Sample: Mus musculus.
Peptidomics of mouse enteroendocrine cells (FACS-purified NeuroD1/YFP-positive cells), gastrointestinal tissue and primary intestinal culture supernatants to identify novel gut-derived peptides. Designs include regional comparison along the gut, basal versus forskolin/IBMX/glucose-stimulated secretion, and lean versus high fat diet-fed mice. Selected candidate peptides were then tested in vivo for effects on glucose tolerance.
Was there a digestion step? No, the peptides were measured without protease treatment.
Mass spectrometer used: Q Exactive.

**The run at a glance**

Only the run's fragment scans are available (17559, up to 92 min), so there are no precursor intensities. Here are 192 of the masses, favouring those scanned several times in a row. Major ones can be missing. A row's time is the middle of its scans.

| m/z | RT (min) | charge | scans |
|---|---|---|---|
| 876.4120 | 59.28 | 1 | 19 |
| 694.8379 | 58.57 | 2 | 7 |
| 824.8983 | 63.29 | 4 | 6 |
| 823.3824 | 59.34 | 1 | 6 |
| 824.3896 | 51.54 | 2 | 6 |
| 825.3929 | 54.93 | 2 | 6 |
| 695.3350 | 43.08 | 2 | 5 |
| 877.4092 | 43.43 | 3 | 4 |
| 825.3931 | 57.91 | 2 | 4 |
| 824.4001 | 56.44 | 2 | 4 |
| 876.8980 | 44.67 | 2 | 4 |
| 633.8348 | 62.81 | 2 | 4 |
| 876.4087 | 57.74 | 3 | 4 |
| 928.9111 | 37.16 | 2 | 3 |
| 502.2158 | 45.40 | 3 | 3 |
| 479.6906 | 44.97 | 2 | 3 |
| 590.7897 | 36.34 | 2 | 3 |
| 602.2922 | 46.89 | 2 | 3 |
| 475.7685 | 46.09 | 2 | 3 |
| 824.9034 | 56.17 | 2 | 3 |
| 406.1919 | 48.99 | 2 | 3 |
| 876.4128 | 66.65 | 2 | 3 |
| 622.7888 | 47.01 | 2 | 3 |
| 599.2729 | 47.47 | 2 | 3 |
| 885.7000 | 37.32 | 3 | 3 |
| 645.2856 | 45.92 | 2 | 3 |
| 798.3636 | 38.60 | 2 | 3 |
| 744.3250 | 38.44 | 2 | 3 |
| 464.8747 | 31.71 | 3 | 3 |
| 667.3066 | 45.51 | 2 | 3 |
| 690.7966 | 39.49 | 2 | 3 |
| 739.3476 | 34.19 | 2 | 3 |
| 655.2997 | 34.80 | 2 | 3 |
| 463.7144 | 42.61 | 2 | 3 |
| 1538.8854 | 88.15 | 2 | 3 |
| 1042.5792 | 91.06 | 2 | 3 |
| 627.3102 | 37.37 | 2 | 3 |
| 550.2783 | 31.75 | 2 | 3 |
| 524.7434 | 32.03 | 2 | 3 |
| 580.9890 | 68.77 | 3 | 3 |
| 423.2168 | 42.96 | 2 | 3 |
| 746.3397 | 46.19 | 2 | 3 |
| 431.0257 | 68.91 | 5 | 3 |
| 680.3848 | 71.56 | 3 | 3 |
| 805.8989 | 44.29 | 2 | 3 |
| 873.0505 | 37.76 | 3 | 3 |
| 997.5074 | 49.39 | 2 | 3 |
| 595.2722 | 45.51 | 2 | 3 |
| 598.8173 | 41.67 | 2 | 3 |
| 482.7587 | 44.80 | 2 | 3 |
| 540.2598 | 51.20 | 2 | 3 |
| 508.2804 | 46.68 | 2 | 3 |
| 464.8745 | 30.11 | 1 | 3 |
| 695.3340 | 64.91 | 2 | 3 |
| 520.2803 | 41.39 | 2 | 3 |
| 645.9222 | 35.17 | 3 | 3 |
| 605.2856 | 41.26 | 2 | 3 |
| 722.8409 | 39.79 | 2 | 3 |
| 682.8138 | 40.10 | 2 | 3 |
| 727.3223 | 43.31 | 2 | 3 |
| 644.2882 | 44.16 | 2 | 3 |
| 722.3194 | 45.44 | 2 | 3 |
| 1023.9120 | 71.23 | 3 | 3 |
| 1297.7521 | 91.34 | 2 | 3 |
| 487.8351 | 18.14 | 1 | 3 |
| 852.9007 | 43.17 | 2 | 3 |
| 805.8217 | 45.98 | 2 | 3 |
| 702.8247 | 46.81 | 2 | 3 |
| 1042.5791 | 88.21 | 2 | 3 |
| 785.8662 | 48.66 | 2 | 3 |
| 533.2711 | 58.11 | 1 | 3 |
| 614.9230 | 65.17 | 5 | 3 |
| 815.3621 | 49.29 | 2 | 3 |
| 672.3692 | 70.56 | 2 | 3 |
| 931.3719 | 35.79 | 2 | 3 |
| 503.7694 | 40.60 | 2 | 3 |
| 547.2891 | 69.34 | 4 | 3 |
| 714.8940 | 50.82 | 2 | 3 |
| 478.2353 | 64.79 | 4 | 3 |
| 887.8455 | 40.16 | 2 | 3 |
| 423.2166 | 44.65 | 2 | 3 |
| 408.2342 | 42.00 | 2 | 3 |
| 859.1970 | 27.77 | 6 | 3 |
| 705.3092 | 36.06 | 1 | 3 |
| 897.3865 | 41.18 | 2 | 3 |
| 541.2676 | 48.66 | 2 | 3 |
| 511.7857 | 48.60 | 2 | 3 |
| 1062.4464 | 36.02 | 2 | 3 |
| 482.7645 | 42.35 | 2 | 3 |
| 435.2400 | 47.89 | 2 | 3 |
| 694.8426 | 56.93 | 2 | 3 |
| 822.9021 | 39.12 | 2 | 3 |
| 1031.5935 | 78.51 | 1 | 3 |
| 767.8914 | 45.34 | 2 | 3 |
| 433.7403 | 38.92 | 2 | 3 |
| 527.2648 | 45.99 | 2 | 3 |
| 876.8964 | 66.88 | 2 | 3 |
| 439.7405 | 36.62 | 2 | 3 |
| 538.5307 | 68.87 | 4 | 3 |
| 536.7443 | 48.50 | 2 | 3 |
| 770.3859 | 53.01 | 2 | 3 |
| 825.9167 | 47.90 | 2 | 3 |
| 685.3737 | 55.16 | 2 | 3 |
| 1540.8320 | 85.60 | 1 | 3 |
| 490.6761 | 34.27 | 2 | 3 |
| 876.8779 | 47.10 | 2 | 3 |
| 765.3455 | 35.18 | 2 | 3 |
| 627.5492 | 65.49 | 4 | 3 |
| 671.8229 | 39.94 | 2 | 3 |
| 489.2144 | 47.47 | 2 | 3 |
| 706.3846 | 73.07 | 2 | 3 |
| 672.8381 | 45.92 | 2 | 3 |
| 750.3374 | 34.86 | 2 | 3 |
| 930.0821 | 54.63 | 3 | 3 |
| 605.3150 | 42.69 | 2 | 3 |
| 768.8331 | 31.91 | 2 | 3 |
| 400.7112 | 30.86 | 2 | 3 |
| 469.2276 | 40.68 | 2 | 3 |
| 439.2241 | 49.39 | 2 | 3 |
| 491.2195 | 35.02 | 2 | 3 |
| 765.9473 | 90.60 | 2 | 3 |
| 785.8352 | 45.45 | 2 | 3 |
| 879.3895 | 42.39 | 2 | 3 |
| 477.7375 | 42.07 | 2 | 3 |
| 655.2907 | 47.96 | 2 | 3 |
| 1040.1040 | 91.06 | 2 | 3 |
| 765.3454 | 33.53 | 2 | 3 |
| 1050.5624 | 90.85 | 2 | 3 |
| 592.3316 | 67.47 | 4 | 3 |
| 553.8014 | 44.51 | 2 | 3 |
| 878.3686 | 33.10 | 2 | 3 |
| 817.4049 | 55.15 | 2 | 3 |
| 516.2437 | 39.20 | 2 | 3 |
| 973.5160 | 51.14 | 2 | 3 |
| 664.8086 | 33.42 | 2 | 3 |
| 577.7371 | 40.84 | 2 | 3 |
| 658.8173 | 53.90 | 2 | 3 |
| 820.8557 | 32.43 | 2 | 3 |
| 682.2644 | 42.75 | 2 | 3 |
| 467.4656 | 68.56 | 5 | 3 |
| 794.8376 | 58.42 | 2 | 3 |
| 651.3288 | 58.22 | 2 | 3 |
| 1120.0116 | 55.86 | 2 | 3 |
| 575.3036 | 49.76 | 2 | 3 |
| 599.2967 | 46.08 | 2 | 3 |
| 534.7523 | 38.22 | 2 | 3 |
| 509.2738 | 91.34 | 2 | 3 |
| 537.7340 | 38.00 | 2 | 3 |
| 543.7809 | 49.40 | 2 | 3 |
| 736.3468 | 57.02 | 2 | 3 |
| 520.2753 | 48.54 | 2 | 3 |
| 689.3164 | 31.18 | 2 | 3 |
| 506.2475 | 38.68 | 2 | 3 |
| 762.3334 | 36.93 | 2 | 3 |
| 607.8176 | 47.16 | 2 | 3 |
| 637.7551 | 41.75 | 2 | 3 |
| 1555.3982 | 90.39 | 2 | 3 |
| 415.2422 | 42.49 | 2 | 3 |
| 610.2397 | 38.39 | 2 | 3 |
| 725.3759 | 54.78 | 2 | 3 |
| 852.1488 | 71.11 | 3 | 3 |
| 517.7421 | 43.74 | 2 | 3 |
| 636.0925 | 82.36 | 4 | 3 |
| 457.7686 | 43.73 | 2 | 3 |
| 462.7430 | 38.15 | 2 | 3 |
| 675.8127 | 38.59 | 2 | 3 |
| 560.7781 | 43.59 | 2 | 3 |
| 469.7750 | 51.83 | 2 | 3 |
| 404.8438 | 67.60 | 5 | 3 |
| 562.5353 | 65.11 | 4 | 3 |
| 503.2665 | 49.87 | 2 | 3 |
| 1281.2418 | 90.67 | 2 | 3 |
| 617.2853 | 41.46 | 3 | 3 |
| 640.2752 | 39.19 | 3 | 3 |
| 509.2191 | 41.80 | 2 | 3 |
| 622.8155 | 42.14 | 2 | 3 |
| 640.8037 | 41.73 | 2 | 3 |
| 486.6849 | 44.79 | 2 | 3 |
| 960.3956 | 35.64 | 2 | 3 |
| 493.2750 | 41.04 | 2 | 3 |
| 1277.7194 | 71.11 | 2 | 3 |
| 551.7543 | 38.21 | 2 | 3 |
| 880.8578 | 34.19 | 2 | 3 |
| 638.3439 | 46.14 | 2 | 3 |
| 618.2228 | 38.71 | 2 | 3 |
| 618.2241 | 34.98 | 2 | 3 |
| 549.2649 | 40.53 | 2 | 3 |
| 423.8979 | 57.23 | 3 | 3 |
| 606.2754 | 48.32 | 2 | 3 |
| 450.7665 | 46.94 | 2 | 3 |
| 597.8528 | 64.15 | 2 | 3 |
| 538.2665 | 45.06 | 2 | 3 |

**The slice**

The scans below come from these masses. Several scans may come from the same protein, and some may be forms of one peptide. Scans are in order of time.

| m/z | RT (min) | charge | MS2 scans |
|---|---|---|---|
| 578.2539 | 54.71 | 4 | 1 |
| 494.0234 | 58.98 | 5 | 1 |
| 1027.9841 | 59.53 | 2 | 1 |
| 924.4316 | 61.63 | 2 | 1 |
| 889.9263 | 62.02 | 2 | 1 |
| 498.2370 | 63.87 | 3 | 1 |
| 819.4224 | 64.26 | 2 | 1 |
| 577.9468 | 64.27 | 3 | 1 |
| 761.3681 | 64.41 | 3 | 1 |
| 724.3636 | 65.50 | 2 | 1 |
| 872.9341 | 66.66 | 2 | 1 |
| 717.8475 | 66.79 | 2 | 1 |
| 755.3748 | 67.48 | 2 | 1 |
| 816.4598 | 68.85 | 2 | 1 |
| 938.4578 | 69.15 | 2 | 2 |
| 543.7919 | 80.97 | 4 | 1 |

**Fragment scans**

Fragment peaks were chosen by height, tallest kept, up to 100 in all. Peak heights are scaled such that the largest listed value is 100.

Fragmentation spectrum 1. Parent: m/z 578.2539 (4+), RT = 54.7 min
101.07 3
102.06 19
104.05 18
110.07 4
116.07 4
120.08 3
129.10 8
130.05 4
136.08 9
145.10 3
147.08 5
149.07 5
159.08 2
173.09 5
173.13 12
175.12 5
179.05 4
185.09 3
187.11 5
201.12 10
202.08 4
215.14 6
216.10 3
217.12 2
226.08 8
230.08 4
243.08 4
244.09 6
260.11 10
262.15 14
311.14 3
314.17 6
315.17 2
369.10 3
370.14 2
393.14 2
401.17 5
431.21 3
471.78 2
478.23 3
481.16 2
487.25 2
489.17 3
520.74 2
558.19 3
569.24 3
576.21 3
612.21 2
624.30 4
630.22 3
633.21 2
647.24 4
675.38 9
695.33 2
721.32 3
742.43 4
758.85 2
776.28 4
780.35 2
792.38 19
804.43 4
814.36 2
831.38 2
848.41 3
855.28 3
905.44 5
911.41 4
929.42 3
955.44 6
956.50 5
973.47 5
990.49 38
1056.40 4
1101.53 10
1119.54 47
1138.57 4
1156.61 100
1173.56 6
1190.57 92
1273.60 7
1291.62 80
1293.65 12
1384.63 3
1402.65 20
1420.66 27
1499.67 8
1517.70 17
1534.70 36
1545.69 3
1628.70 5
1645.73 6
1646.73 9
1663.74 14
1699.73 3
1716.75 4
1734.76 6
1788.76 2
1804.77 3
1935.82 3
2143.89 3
Fragment matches:
* 175.12 = y1 +R
* 262.15 = y2 +S
* 675.38 = y5 +KRE
* 804.43 = y6 +E
* 990.49 = y8 +GE
* 1119.54 = y9 +E
* 1190.57 = y10 +A
* 1291.62 = y11 +T
* 431.21 = y11(3+)
* 1420.66 = y12 +E
* 1534.70 = y13 +N
* 1663.74 = y14 +E
* 911.41 = y16(2+) +SA
* 260.11 = b2 +MQ
* 489.17 = b4 +ND
* 576.21 = b5 +S
* 973.47 = y8-17
* 1101.53 = y9-18
* 1273.60 = y11-18
* 1402.65 = y12-18
* 758.85 = y13-18(2+)
* 1645.73 = y14-18
* 1646.73 = y14-17
* 243.08 = b2-17
* 558.19 = b5-18
* 630.22 = b6-17
* 145.10 = int TA-28
* 159.08 = int SA
* 173.09 = int TA
* 202.08 = int ND-28
* 216.10 = int EN-28
* 226.08 = int EN-18
* 230.08 = int ND
* 244.09 = int EN
* 101.07 = imm Q
* 102.06 = imm E
* 104.05 = imm M
Putative peptide: MQNDSAENETAEGEEKRESR (99%)

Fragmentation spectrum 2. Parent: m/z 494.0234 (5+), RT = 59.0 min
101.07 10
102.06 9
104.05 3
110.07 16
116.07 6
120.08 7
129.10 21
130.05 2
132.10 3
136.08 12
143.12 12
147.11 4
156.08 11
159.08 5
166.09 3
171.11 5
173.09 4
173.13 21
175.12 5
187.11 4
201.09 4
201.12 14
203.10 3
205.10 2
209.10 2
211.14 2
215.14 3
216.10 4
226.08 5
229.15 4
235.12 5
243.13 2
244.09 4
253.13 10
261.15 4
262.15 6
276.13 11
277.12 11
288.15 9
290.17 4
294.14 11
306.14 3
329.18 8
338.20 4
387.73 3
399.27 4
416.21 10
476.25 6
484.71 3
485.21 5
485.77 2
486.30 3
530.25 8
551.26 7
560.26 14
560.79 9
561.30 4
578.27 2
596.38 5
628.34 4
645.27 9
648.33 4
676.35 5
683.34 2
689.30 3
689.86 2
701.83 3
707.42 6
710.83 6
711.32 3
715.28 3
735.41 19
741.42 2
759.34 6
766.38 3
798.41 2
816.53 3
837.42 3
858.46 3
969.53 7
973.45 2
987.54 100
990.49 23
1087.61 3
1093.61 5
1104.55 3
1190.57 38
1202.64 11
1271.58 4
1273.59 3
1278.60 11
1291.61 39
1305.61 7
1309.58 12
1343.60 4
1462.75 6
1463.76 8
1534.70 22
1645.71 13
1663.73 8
Compared with scan 1, the neutral mass is about 156.09 Da heavier. Recurring here: that scan's y1, y2, y8, y10, y11, y13 and y14. Shifted by that mass: scan 1's b2 to 416.21 (b3 here), b4 to 645.27 (b5 here).
Fragment matches:
* 175.12 = y1 +R
* 262.15 = y2 +S
* 338.20 = y5(2+) +KRE
* 990.49 = y8 +GEE
* 560.26 = y9(2+) +E
* 1190.57 = y10 +A
* 1291.61 = y11 +T
* 710.83 = y12(2+) +E
* 1534.70 = y13 +N
* 1663.73 = y14 +E
* 288.15 = b2 +RM
* 416.21 = b3 +Q
* 530.25 = b4 +N
* 645.27 = b5 +D
* 551.26 = y9-18(2+)
* 1273.59 = y11-18
* 701.83 = y12-18(2+)
* 759.34 = y13-17(2+)
* 1645.71 = y14-18
* 715.28 = b6-17
* 101.07 = imm Q
* 102.06 = imm E
* 104.05 = imm M
Putative peptide: RMQNDSAENETAEGEEKRESR (99%)

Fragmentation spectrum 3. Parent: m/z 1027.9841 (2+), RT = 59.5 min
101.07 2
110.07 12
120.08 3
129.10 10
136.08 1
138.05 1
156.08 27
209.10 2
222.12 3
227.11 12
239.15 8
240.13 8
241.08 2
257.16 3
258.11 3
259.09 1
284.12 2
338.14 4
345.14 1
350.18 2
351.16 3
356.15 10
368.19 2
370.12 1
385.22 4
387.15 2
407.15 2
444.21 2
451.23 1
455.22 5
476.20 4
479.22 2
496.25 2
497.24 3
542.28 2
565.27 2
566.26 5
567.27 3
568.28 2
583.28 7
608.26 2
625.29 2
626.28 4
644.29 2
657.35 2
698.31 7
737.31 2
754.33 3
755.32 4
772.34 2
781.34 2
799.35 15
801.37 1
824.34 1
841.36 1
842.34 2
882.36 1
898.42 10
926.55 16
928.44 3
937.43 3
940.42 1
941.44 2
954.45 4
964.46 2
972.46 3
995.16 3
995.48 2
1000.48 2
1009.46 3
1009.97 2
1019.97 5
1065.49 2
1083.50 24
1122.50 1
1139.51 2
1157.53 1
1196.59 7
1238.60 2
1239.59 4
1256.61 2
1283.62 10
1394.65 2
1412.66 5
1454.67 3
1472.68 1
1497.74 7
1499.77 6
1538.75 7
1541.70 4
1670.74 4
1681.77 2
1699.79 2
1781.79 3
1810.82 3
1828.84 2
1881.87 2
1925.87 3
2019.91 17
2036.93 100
Fragment matches:
* 156.08 = y1 +H
* 227.11 = y2 +A
* 356.15 = y3 +E
* 455.22 = y4 +V
* 583.28 = y5 +Q
* 698.31 = y6 +D
* 799.35 = y7 +T
* 898.42 = y8 +V
* 1083.50 = y10 +GQ
* 1196.59 = y11 +L
* 1283.62 = y12 +S
* 1412.66 = y13 +E
* 1541.70 = y14 +E
* 1670.74 = y15 +E
* 257.16 = b2 +QK
* 385.22 = b3 +Q
* 772.34 = b6 +EEE
* 972.46 = b8 +SL
* 1157.53 = b10 +GQ
* 1256.61 = b11 +V
* 1472.68 = b13 +TD
* 1828.84 = b16 +QVE
* 209.10 = y2-18
* 338.14 = y3-18
* 565.27 = y5-18
* 566.26 = y5-17
* 781.34 = y7-18
* 1009.46 = y9-17
* 1065.49 = y10-18
* 1394.65 = y13-18
* 1781.79 = y16-17
* 239.15 = b2-18
* 240.13 = b2-17
* 368.19 = b3-17
* 496.25 = b4-18
* 497.24 = b4-17
* 625.29 = b5-18
* 626.28 = b5-17
* 754.33 = b6-18
* 755.32 = b6-17
* 841.36 = b7-18
* 842.34 = b7-17
* 954.45 = b8-18
* 1238.60 = b11-18
* 1239.59 = b11-17
* 1454.67 = b13-18
* 1810.82 = b16-18
* 1881.87 = b17-18
* 941.44 = b17-18(2+)
* 241.08 = int EE-18
* 258.11 = int QE
* 259.09 = int EE
* 345.14 = int TDQ
* 387.15 = int QEE
* 444.21 = int QVTD
* 110.07 = imm H
Putative peptide: QKQEEESLGQVTDQVEAH (99%)

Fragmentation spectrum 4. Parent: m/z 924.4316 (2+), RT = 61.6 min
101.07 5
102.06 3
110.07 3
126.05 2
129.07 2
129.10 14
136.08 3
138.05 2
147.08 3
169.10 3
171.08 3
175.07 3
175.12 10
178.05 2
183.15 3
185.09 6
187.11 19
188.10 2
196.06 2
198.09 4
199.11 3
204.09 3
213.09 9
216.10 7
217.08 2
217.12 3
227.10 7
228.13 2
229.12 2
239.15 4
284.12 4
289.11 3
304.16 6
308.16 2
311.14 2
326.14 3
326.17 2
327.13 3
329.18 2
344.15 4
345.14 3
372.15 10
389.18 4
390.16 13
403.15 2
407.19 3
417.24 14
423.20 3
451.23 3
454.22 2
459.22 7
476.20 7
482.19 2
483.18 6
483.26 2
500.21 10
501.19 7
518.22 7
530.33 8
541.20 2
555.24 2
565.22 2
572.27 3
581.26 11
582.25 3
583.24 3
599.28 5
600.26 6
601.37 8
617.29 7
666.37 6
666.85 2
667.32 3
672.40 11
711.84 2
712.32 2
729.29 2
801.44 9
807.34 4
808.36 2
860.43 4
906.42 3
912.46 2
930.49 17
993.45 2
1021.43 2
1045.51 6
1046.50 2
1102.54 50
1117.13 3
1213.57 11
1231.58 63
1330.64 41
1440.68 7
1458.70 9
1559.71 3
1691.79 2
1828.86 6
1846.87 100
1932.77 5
Fragment matches:
* 175.12 = y1 +R
* 304.16 = y2 +E
* 417.24 = y3 +L
* 530.33 = y4 +L
* 601.37 = y5 +A
* 672.40 = y6 +A
* 801.44 = y7 +E
* 930.49 = y8 +E
* 1045.51 = y9 +D
* 1102.54 = y10 +G
* 1231.58 = y11 +E
* 1330.64 = y12 +V
* 1458.70 = y13 +Q
* 175.07 = b2 +SS
* 289.11 = b3 +N
* 390.16 = b4 +T
* 518.22 = b5 +Q
* 617.29 = b6 +V
* 1213.57 = y11-18
* 372.15 = b4-18
* 500.21 = b5-18
* 501.19 = b5-17
* 599.28 = b6-18
* 600.26 = b6-17
* 147.08 = a2
* 188.10 = int NT-28
* 198.09 = int NT-18
* 216.10 = int NT
* 228.13 = int QV
* 229.12 = int VE
* 329.18 = int TQV
* 344.15 = int NTQ
* 101.07 = imm Q
* 102.06 = imm E
Putative peptide: SSNTQVEGDEEAALLER (99%)

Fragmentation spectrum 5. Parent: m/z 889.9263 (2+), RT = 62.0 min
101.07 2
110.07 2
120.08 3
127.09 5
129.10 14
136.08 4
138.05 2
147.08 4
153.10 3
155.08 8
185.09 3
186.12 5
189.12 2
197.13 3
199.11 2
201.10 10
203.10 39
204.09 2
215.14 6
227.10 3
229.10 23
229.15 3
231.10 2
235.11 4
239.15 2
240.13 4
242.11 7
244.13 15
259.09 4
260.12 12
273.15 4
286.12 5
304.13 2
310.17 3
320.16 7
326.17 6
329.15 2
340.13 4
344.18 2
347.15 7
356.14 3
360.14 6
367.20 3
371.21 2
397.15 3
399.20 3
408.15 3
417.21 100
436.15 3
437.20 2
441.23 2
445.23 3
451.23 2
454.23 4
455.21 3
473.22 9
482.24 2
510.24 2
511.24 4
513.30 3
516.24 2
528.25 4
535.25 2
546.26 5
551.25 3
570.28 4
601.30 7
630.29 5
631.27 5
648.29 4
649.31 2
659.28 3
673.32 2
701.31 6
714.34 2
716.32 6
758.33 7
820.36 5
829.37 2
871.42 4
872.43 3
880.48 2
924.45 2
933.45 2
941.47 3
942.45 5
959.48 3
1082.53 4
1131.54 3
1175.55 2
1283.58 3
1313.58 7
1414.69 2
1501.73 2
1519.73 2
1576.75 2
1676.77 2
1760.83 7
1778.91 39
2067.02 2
Fragment matches:
* 203.10 = y2 +PS
* 260.12 = y3 +G
* 347.15 = y4 +S
* 820.36 = y9
* 933.45 = y10 +I
* 1131.54 = y12 +PT
* 648.29 = b5
* 959.48 = b8 +PTI
* 1175.55 = b10 +TD
* 1519.73 = b14
* 1576.75 = b15 +G
* 185.09 = y2-18
* 242.11 = y3-18
* 329.15 = y4-18
* 239.15 = b2-18
* 240.13 = b2-17
* 516.24 = b4-17
* 630.29 = b5-18
* 631.27 = b5-17
* 829.37 = b7-17
* 941.47 = b8-18
* 942.45 = b8-17
* 1414.69 = b13-18
* 101.07 = a1
* 120.08 = imm F
Putative peptide: QKEFDPTITDGSLSGPS (90%)

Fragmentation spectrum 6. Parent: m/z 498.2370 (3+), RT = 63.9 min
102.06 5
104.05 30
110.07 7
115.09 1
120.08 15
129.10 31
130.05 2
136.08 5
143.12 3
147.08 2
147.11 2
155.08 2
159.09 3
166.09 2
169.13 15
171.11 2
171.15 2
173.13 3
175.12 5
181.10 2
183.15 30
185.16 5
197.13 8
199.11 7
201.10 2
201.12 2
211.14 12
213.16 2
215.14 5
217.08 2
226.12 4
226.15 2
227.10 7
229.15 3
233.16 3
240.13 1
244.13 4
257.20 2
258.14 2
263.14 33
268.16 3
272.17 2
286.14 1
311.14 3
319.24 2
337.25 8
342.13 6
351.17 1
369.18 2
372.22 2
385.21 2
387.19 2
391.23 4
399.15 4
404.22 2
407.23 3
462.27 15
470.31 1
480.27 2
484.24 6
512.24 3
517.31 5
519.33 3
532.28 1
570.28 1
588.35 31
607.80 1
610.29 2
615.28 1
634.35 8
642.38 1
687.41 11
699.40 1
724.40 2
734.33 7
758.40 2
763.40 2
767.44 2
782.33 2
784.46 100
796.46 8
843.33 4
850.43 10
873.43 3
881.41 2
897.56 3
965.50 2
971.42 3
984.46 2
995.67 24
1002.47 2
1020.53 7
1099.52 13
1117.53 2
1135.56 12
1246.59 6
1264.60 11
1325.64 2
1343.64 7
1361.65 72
Fragment matches:
* 166.09 = y1 +F
* 263.14 = y2 +P
* 391.23 = y3 +K
* 519.33 = y4 +K
* 634.35 = y5 +D
* 763.40 = y6 +E
* 850.43 = y7 +S
* 1020.53 = y9 +GL
* 1135.56 = y10 +D
* 1264.60 = y11 +E
* 1361.65 = y12 +P
* 1246.59 = y11-18
* 1343.64 = y12-18
* 201.10 = a2
* 240.13 = int GLS-18
* 258.14 = int GLS
* 286.14 = int DGL
* 342.13 = int PED
* 372.22 = int DKK
* 399.15 = int PEDG
* 512.24 = int PEDGL
* 102.06 = imm E
* 104.05 = imm M
* 120.08 = imm F
Putative peptide: MPEDGLSEDKKPF (99%)

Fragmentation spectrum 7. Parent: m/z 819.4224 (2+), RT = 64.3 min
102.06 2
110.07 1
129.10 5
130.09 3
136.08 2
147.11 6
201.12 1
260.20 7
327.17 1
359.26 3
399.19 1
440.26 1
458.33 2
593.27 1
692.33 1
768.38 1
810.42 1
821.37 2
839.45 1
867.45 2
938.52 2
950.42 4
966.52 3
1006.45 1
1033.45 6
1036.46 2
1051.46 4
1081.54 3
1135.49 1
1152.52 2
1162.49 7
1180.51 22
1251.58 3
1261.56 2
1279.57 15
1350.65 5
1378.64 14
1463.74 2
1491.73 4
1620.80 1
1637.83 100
Fragment matches:
* 147.11 = y1 +K
* 260.20 = y2 +I
* 359.26 = y3 +V
* 458.33 = y4 +V
* 593.27 = b5
* 692.33 = b6 +V
* 821.37 = b7 +E
* 950.42 = b8 +E
* 1051.46 = b9 +T
* 1180.51 = b10 +E
* 1279.57 = b11 +V
* 1378.64 = b12 +V
* 1491.73 = b13 +I
* 129.10 = y1-18
* 130.09 = y1-17
* 1033.45 = b9-18
* 1162.49 = b10-18
* 1261.56 = b11-18
* 1152.52 = a10
* 1251.58 = a11
* 1350.65 = a12
* 1463.74 = a13
* 810.42 = p-18(2+)
* 1637.83 = p
* 102.06 = imm E
* 136.08 = imm Y
Putative peptide: SGRYEVEETEVVIK (99%)

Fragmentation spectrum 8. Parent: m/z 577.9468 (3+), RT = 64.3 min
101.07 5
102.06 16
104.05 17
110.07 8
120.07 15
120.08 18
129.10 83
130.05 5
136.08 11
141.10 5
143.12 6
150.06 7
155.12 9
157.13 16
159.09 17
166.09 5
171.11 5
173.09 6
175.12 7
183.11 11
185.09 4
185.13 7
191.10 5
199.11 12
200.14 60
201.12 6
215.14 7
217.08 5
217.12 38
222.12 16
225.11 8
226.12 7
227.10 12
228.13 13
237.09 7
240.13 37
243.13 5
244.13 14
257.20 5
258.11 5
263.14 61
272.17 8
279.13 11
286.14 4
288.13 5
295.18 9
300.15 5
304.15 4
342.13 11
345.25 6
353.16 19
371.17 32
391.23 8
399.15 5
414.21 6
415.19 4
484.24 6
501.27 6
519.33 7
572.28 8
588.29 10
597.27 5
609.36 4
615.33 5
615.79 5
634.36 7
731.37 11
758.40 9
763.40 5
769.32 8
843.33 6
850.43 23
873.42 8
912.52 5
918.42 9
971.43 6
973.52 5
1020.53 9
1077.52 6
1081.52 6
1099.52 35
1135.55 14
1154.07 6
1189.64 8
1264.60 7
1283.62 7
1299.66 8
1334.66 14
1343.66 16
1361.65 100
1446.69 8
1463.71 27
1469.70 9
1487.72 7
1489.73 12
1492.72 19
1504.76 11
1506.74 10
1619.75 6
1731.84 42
Relative to scan 6, this peptide measures about 239.13 Da heavier. The peaks in common include that scan's y3, y4, y5, y6, y7, y9, y11 and y12.
Fragment matches:
* 166.09 = y1 +F
* 263.14 = y2 +P
* 391.23 = y3 +K
* 519.33 = y4 +K
* 634.36 = y5 +D
* 763.40 = y6 +E
* 850.43 = y7 +S
* 1020.53 = y9 +GL
* 1264.60 = y11 +ED
* 1361.65 = y12 +P
* 240.13 = b2 +(-17.03)-QK
* 371.17 = b3 +M
* 597.27 = b5 +PE
* 769.32 = b7 +DG
* 1469.70 = b13
* 222.12 = b2-18
* 353.16 = b3-18
* 286.14 = int DGL
* 342.13 = int PED
* 399.15 = int PEDG
* 501.27 = int EDKK
* 101.07 = imm Q
* 102.06 = imm E
* 104.05 = imm M
* 120.08 = imm F
Putative peptide: (-17.03)-QKMPEDGLSEDKKPF (99%)

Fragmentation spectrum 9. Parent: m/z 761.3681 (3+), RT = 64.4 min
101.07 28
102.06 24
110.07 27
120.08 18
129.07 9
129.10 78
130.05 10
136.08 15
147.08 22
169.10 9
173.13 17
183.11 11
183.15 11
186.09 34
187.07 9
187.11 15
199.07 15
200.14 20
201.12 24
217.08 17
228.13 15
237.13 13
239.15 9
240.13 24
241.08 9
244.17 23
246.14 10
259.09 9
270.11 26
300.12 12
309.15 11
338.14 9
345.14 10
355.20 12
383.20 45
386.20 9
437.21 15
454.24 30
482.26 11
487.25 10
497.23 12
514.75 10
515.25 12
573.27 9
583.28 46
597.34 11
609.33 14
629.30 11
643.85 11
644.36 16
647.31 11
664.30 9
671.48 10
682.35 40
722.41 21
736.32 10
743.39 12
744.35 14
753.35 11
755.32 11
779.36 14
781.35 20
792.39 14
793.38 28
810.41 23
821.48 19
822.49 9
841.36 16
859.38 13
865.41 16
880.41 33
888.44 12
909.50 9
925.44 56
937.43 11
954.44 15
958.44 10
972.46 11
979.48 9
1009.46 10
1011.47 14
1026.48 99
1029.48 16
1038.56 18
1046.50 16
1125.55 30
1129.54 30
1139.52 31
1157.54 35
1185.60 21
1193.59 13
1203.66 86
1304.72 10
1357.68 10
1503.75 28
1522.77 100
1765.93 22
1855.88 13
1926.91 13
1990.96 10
Against scan 3, the neutral mass is about 227.13 Da heavier. Recurring here: that scan's b8 and b10. Moved by the same mass: scan 3's y1 to 383.20 (y3 here), y2 to 454.24 (y4 here), y3 to 583.28 (y5 here), y4 to 682.35 (y6 here), y5 to 810.41 (y7 here).
Fragment matches:
* 147.08 = y1 +Q
* 246.14 = y2 +V
* 383.20 = y3 +H
* 454.24 = y4 +A
* 583.28 = y5 +E
* 682.35 = y6 +V
* 810.41 = y7 +Q
* 925.44 = y8 +D
* 1026.48 = y9 +T
* 1125.55 = y10 +V
* 859.38 = b7
* 972.46 = b8 +L
* 1029.48 = b9 +G
* 515.25 = b9(2+)
* 1157.54 = b10 +Q
* 129.07 = y1-18
* 130.05 = y1-17
* 228.13 = y2-18
* 437.21 = y4-17
* 792.39 = y7-18
* 793.38 = y7-17
* 1009.46 = y9-17
* 239.15 = b2-18
* 240.13 = b2-17
* 120.08 = b2-18(2+)
* 497.23 = b4-17
* 755.32 = b6-17
* 841.36 = b7-18
* 1011.47 = b9-18
* 1139.52 = b10-18
* 101.07 = a1
* 338.14 = int EAH
* 345.14 = int TDQ
* 386.20 = int KQE
* 102.06 = imm E
* 110.07 = imm H
Putative peptide: QKQEEESLGQVTDQVEAHVQ (99%)

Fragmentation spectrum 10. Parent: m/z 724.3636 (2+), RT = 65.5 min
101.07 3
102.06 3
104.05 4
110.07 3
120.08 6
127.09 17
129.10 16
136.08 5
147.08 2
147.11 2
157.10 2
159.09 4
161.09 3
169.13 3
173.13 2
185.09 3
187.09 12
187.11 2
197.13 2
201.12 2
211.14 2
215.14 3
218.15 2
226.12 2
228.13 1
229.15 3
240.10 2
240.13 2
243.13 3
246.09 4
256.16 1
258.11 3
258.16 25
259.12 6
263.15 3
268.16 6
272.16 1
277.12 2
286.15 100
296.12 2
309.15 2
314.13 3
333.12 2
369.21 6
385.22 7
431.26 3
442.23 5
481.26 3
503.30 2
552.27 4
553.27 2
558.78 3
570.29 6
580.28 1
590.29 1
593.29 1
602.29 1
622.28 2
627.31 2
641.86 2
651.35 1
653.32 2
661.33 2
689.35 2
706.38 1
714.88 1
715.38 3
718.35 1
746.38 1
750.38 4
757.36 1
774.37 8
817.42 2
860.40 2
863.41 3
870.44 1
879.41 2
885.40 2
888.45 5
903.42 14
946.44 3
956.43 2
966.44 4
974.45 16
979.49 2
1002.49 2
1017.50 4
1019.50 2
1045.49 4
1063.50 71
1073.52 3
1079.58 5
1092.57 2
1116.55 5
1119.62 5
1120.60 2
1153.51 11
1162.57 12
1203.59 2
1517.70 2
Fragment matches:
* 161.09 = y2 +AA
* 622.28 = y6
* 750.38 = y7 +K
* 879.41 = y8 +E
* 966.44 = y9 +S
* 1063.50 = y10 +P
* 1162.57 = y11 +V
* 286.15 = b2 +VW
* 385.22 = b3 +V
* 1045.49 = y10-18
* 258.16 = a2
* 157.10 = int PS-28
* 169.13 = int VP-28
* 185.09 = int PS
* 197.13 = int VP
* 277.12 = int FE
* 296.12 = int PSE-18
* 314.13 = int PSE
* 442.23 = int PSEK
* 570.29 = int PSEKQ
* 627.31 = int PSEKQG
* 101.07 = imm Q
* 102.06 = imm E
* 120.08 = imm F
* 159.09 = imm W
Putative peptide: VWVPSEKQGFEAA (99%)
Likely interfering peptide: MNSPMAQADWVAK (2+, m/z 724.84): y1 147.11, y2 218.15, b2 246.09, b3 333.12, y6 689.35, y7 817.42, y8 888.45, y9 1019.50, y10 1116.55, y11 1203.59

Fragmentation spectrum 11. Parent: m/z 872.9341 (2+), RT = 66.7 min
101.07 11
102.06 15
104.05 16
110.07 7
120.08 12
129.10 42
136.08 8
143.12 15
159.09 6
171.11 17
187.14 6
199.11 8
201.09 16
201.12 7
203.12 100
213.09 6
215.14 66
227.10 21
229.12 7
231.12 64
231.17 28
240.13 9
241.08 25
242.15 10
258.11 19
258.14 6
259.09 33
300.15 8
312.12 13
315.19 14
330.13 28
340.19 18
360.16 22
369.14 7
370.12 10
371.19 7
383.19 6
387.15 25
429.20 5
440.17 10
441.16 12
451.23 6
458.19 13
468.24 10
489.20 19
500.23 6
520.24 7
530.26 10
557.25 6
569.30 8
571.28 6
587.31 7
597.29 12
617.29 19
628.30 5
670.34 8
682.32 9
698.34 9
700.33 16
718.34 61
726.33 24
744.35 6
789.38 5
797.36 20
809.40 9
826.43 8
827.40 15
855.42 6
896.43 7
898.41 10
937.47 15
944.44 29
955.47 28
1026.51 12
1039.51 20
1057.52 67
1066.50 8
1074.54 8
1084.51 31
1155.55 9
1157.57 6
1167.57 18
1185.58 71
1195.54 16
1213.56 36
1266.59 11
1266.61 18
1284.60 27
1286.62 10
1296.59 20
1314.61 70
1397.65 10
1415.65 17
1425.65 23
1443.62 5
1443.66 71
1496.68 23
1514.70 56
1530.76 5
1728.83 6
Fragment matches:
* 231.17 = y2 +VL
* 231.12 = b2 +MV
* 360.16 = b3 +E
* 489.20 = b4 +E
* 617.29 = b5 +K
* 718.34 = b6 +T
* 944.44 = b8 +PE
* 1057.52 = b9 +I
* 1185.58 = b10 +Q
* 1314.61 = b11 +E
* 1443.66 = b12 +E
* 1514.70 = b13 +A
* 670.34 = y6-18
* 700.33 = b6-18
* 1039.51 = b9-18
* 1167.57 = b10-18
* 1425.65 = b12-18
* 1496.68 = b13-18
* 203.12 = a2
* 1286.62 = a11
* 143.12 = int AV-28
* 171.11 = int AV
* 199.11 = int TP
* 201.09 = int EA
* 201.12 = int VE-28
* 227.10 = int PE
* 229.12 = int VE
* 240.13 = int EK-18
* 241.08 = int EE-18
* 242.15 = int IQ
* 258.11 = int QE
* 258.14 = int EK
* 259.09 = int EE
* 300.15 = int EAV
* 312.12 = int EEA-18
* 330.13 = int EEA
* 340.19 = int PEI
* 369.14 = int QEE-18
* 371.19 = int EIQ
* 387.15 = int QEE
* 429.20 = int EEAV
* 458.19 = int QEEA
* 500.23 = int EIQE
* 597.29 = int PEIQE
* 726.33 = int PEIQEE
* 102.06 = imm E
* 104.05 = imm M
Putative peptide: MVEEKTPEIQEEAVL (99%)

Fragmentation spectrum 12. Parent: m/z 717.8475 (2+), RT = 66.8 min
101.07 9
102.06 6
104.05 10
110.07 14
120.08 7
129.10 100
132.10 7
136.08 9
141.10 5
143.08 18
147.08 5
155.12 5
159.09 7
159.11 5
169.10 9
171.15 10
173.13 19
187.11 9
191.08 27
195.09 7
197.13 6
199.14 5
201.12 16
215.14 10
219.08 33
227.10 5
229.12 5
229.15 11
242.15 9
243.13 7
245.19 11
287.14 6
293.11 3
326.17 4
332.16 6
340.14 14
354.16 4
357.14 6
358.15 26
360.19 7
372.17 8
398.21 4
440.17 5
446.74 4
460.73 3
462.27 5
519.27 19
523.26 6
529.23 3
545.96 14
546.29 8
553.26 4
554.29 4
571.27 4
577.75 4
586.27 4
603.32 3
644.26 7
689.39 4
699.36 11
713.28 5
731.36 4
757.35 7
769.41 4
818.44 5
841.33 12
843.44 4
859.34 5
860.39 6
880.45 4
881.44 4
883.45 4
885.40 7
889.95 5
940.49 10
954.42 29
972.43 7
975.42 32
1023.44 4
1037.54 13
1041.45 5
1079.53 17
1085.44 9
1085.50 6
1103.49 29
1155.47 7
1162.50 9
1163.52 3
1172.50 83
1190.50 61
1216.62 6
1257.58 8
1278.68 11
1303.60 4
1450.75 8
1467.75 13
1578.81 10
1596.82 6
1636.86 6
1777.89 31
Fragment matches:
* 132.10 = y1 +L
* 245.19 = y2 +I
* 1216.62 = y10
* 219.08 = b2 +SM
* 332.16 = b3 +L
* 731.36 = b6 +QDR
* 860.39 = b7 +E
* 975.42 = b8 +D
* 1103.49 = b9 +Q
* 1190.50 = b10 +S
* 1303.60 = b11 +I
* 1172.50 = b10-18
* 191.08 = a2
* 529.23 = int QDRE
* 102.06 = imm E
* 104.05 = imm M
Putative peptide: SMLQDREDQSIL (98%)

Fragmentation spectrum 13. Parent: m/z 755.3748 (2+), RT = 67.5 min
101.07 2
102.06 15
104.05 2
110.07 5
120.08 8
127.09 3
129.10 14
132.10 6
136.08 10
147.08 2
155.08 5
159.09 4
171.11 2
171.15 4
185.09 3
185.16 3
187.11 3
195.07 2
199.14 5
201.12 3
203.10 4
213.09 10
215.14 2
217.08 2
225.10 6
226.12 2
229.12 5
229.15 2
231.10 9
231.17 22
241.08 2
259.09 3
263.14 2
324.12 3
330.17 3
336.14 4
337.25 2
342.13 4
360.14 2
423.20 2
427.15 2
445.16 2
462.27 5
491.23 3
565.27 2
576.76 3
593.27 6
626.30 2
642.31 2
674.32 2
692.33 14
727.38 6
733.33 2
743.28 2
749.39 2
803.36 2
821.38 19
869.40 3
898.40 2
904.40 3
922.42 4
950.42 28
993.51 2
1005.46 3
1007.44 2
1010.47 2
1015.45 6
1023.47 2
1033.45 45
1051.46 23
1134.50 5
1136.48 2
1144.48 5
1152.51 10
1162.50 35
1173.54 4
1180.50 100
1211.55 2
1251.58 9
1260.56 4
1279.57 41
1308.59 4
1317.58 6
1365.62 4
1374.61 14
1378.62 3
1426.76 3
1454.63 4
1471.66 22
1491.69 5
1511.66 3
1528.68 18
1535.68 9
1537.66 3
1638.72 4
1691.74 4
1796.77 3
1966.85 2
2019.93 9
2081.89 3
Against scan 7, this peptide measures about 128.10 Da lighter. Recurring here: scan 7's b5, b6, b7, b8, b9, b10 and b11. Shifted by that mass: scan 7's y2 to 132.10 (y1 here), y3 to 231.17 (y2 here).
Fragment matches:
* 132.10 = y1 +I
* 231.17 = y2 +V
* 593.27 = b5
* 692.33 = b6 +V
* 821.38 = b7 +E
* 950.42 = b8 +E
* 1051.46 = b9 +T
* 1180.50 = b10 +E
* 1279.57 = b11 +V
* 674.32 = b6-18
* 803.36 = b7-18
* 1033.45 = b9-18
* 1162.50 = b10-18
* 565.27 = a5
* 922.42 = a8
* 1023.47 = a9
* 1152.51 = a10
* 1251.58 = a11
* 171.15 = int VV-28
* 199.14 = int VV
* 201.12 = int EV-28
* 203.10 = int ET-28
* 213.09 = int ET-18
* 229.12 = int EV
* 231.10 = int ET
* 241.08 = int EE-18
* 259.09 = int EE
* 330.17 = int TEV
* 342.13 = int EET-18
* 360.14 = int EET
* 102.06 = imm E
* 136.08 = imm Y
Putative peptide: SGRYEVEETEVVI (99%)

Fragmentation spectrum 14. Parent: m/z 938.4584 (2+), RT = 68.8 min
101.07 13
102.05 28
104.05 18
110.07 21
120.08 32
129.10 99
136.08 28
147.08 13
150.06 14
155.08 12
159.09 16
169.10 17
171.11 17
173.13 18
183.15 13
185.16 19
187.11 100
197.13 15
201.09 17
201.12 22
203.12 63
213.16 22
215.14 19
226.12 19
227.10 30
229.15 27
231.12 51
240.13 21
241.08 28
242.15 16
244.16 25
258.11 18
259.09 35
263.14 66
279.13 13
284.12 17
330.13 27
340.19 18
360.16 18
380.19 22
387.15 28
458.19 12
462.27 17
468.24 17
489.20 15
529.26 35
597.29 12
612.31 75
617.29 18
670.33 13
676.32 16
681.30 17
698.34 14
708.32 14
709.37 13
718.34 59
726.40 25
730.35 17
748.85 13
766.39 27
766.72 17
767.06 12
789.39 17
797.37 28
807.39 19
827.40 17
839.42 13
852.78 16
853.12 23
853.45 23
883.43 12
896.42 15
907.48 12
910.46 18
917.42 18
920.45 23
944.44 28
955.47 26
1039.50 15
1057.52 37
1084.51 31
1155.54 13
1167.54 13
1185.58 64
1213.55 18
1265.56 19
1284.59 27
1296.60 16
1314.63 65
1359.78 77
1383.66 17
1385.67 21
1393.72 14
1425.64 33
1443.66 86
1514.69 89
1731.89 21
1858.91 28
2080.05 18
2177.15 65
Against scan 11, this peptide measures about 131.05 Da heavier. Shared peaks include that scan's b5, b6, b8, b9, b10, b11, b12 and b13.
Fragment matches:
* 150.06 = y1 +M
* 263.14 = y2 +L
* 231.12 = b2 +MV
* 360.16 = b3 +E
* 489.20 = b4 +E
* 617.29 = b5 +K
* 718.34 = b6 +T
* 944.44 = b8 +PE
* 1057.52 = b9 +I
* 529.26 = b9(2+)
* 1185.58 = b10 +Q
* 1314.63 = b11 +E
* 1443.66 = b12 +E
* 1514.69 = b13 +A
* 807.39 = b14(2+) +V
* 1039.50 = b9-18
* 1296.60 = b11-18
* 1425.64 = b12-18
* 748.85 = b13-18(2+)
* 203.12 = a2
* 330.13 = int EEA
* 340.19 = int PEI
* 387.15 = int QEE
* 458.19 = int QEEA
* 468.24 = int PEIQ
* 102.05 = imm E
* 104.05 = imm M
Putative peptide: MVEEKTPEIQEEAVLM (99%)

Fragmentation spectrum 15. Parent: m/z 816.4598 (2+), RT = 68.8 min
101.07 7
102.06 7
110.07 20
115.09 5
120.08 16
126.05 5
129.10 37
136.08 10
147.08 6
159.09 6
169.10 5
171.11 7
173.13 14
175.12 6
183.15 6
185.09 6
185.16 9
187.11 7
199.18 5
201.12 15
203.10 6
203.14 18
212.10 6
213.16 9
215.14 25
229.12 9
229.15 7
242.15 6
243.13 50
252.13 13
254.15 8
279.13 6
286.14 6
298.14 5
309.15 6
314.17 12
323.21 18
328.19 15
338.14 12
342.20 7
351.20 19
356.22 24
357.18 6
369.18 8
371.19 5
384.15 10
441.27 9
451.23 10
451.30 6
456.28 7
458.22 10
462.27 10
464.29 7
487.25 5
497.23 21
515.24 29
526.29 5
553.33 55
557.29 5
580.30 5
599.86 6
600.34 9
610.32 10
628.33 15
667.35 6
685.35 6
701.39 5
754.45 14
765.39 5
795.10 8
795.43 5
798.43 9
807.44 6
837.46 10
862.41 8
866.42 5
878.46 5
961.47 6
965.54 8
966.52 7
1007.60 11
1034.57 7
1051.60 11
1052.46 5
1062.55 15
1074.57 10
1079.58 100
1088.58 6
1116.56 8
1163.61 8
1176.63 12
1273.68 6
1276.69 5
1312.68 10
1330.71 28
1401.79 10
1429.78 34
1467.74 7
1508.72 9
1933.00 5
Fragment matches:
* 203.14 = y2 +LA
* 456.28 = y5 +PGV
* 553.33 = y6 +P
* 1034.57 = y10
* 1163.61 = y11 +E
* 1276.69 = y12 +I
* 243.13 = b2 +IE
* 356.22 = b3 +L
* 754.45 = b6 +IER
* 965.54 = b8 +PN
* 1079.58 = b9 +N
* 1176.63 = b10 +P
* 1273.68 = b11 +P
* 1330.71 = b12 +G
* 1429.78 = b13 +V
* 1062.55 = b9-17
* 215.14 = a2
* 1401.79 = a13
* 252.13 = int PPG
* 254.15 = int PGV
* 309.15 = int NPP
* 351.20 = int PPGV
* 464.29 = int PPGVL
* 102.06 = imm E
Putative peptide: IELIERPNNPPGVLA (99%)

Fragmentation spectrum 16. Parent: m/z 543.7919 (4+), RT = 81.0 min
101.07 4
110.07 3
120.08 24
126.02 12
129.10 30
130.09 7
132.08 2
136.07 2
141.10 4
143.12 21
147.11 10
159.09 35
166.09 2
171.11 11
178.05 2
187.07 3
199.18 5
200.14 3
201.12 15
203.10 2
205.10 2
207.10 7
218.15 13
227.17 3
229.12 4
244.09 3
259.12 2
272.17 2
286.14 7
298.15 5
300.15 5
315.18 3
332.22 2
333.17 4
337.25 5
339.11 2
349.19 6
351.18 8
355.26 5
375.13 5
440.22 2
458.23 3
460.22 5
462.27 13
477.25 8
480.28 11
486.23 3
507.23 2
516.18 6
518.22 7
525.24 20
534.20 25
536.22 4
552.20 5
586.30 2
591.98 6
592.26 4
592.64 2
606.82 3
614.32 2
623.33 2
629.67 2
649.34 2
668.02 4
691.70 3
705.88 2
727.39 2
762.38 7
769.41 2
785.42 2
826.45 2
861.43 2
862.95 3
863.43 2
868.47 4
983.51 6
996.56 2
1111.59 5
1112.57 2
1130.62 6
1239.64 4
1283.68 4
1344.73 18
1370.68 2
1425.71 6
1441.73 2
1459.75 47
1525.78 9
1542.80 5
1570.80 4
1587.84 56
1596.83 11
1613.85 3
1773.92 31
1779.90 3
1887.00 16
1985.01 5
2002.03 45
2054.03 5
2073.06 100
Fragment matches:
* 147.11 = y1 +K
* 218.15 = y2 +A
* 349.19 = y3 +M
* 477.25 = y4 +Q
* 762.38 = y7 +GLD
* 1130.62 = y10 +RIV
* 623.33 = y11(2+) +D
* 1344.73 = y12 +V
* 1459.75 = y13 +D
* 1587.84 = y14 +K
* 1773.92 = y15 +W
* 591.98 = y15(3+)
* 1887.00 = y16 +L
* 629.67 = y16(3+)
* 2002.03 = y17 +D
* 668.02 = y17(3+)
* 2073.06 = y18 +A
* 691.70 = y18(3+)
* 171.11 = b2 +VA
* 286.14 = b3 +D
* 129.10 = y1-18
* 130.09 = y1-17
* 200.14 = y2-18
* 201.12 = y2-17
* 460.22 = y4-17
* 614.32 = y11-18(2+)
* 1441.73 = y13-18
* 785.42 = y14-18(2+)
* 1985.01 = y17-17
* 143.12 = a2
* 187.07 = int AD
* 229.12 = int DL
* 244.09 = int DQ
* 300.15 = int ADL
* 315.18 = int WK
* 486.23 = int ADLW
* 101.07 = imm Q
* 159.09 = imm W
Putative peptide: VADLWKDVDRIVGLDQMAK (99%)

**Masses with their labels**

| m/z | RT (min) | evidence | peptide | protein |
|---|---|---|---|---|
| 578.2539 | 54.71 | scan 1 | MQNDSAENETAEGEEKRESR | Cald1 |
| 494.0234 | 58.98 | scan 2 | RMQNDSAENETAEGEEKRESR | Cald1 |
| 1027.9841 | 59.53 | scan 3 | QKQEEESLGQVTDQVEAH | Cald1 |
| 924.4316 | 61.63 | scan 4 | SSNTQVEGDEEAALLER | Cald1 |
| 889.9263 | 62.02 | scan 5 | QKEFDPTITDGSLSGPS | Cald1 |
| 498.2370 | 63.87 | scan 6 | MPEDGLSEDKKPF | Cald1 |
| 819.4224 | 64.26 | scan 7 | SGRYEVEETEVVIK | Cald1 |
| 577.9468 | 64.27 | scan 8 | (-17.03)-QKMPEDGLSEDKKPF | Cald1 |
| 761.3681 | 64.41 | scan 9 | QKQEEESLGQVTDQVEAHVQ | Cald1 |
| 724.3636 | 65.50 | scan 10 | VWVPSEKQGFEAA | Myh11 |
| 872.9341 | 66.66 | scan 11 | MVEEKTPEIQEEAVL | Cald1 |
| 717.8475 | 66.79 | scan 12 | SMLQDREDQSIL | Myh11 (or a close relative) |
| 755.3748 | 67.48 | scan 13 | SGRYEVEETEVVI | Cald1 |
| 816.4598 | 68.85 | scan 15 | IELIERPNNPPGVLA | Myh11 |
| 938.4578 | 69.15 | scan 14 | MVEEKTPEIQEEAVLM | Cald1 |
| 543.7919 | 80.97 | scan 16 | VADLWKDVDRIVGLDQMAK | Myh11 |

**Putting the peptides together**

- Scans 1, 2, 3, 4, 5, 6, 7, 8, 9, 11, 13 and 14: 12 peptides of Caldesmon 1 (Cald1, E9QA15). These scans cover residues 52-71, 83-99, 118-134, 136-170, 209-224 and 596-610 of its 768 residues.
- Scans 10, 12, 15 and 16: 4 peptides of Myosin-11 (Myh11, O08638). These scans cover residues 36-48, 164-175, 519-533 and 615-633 of its 1972 residues. 1 of the peptides could also come from a close relative.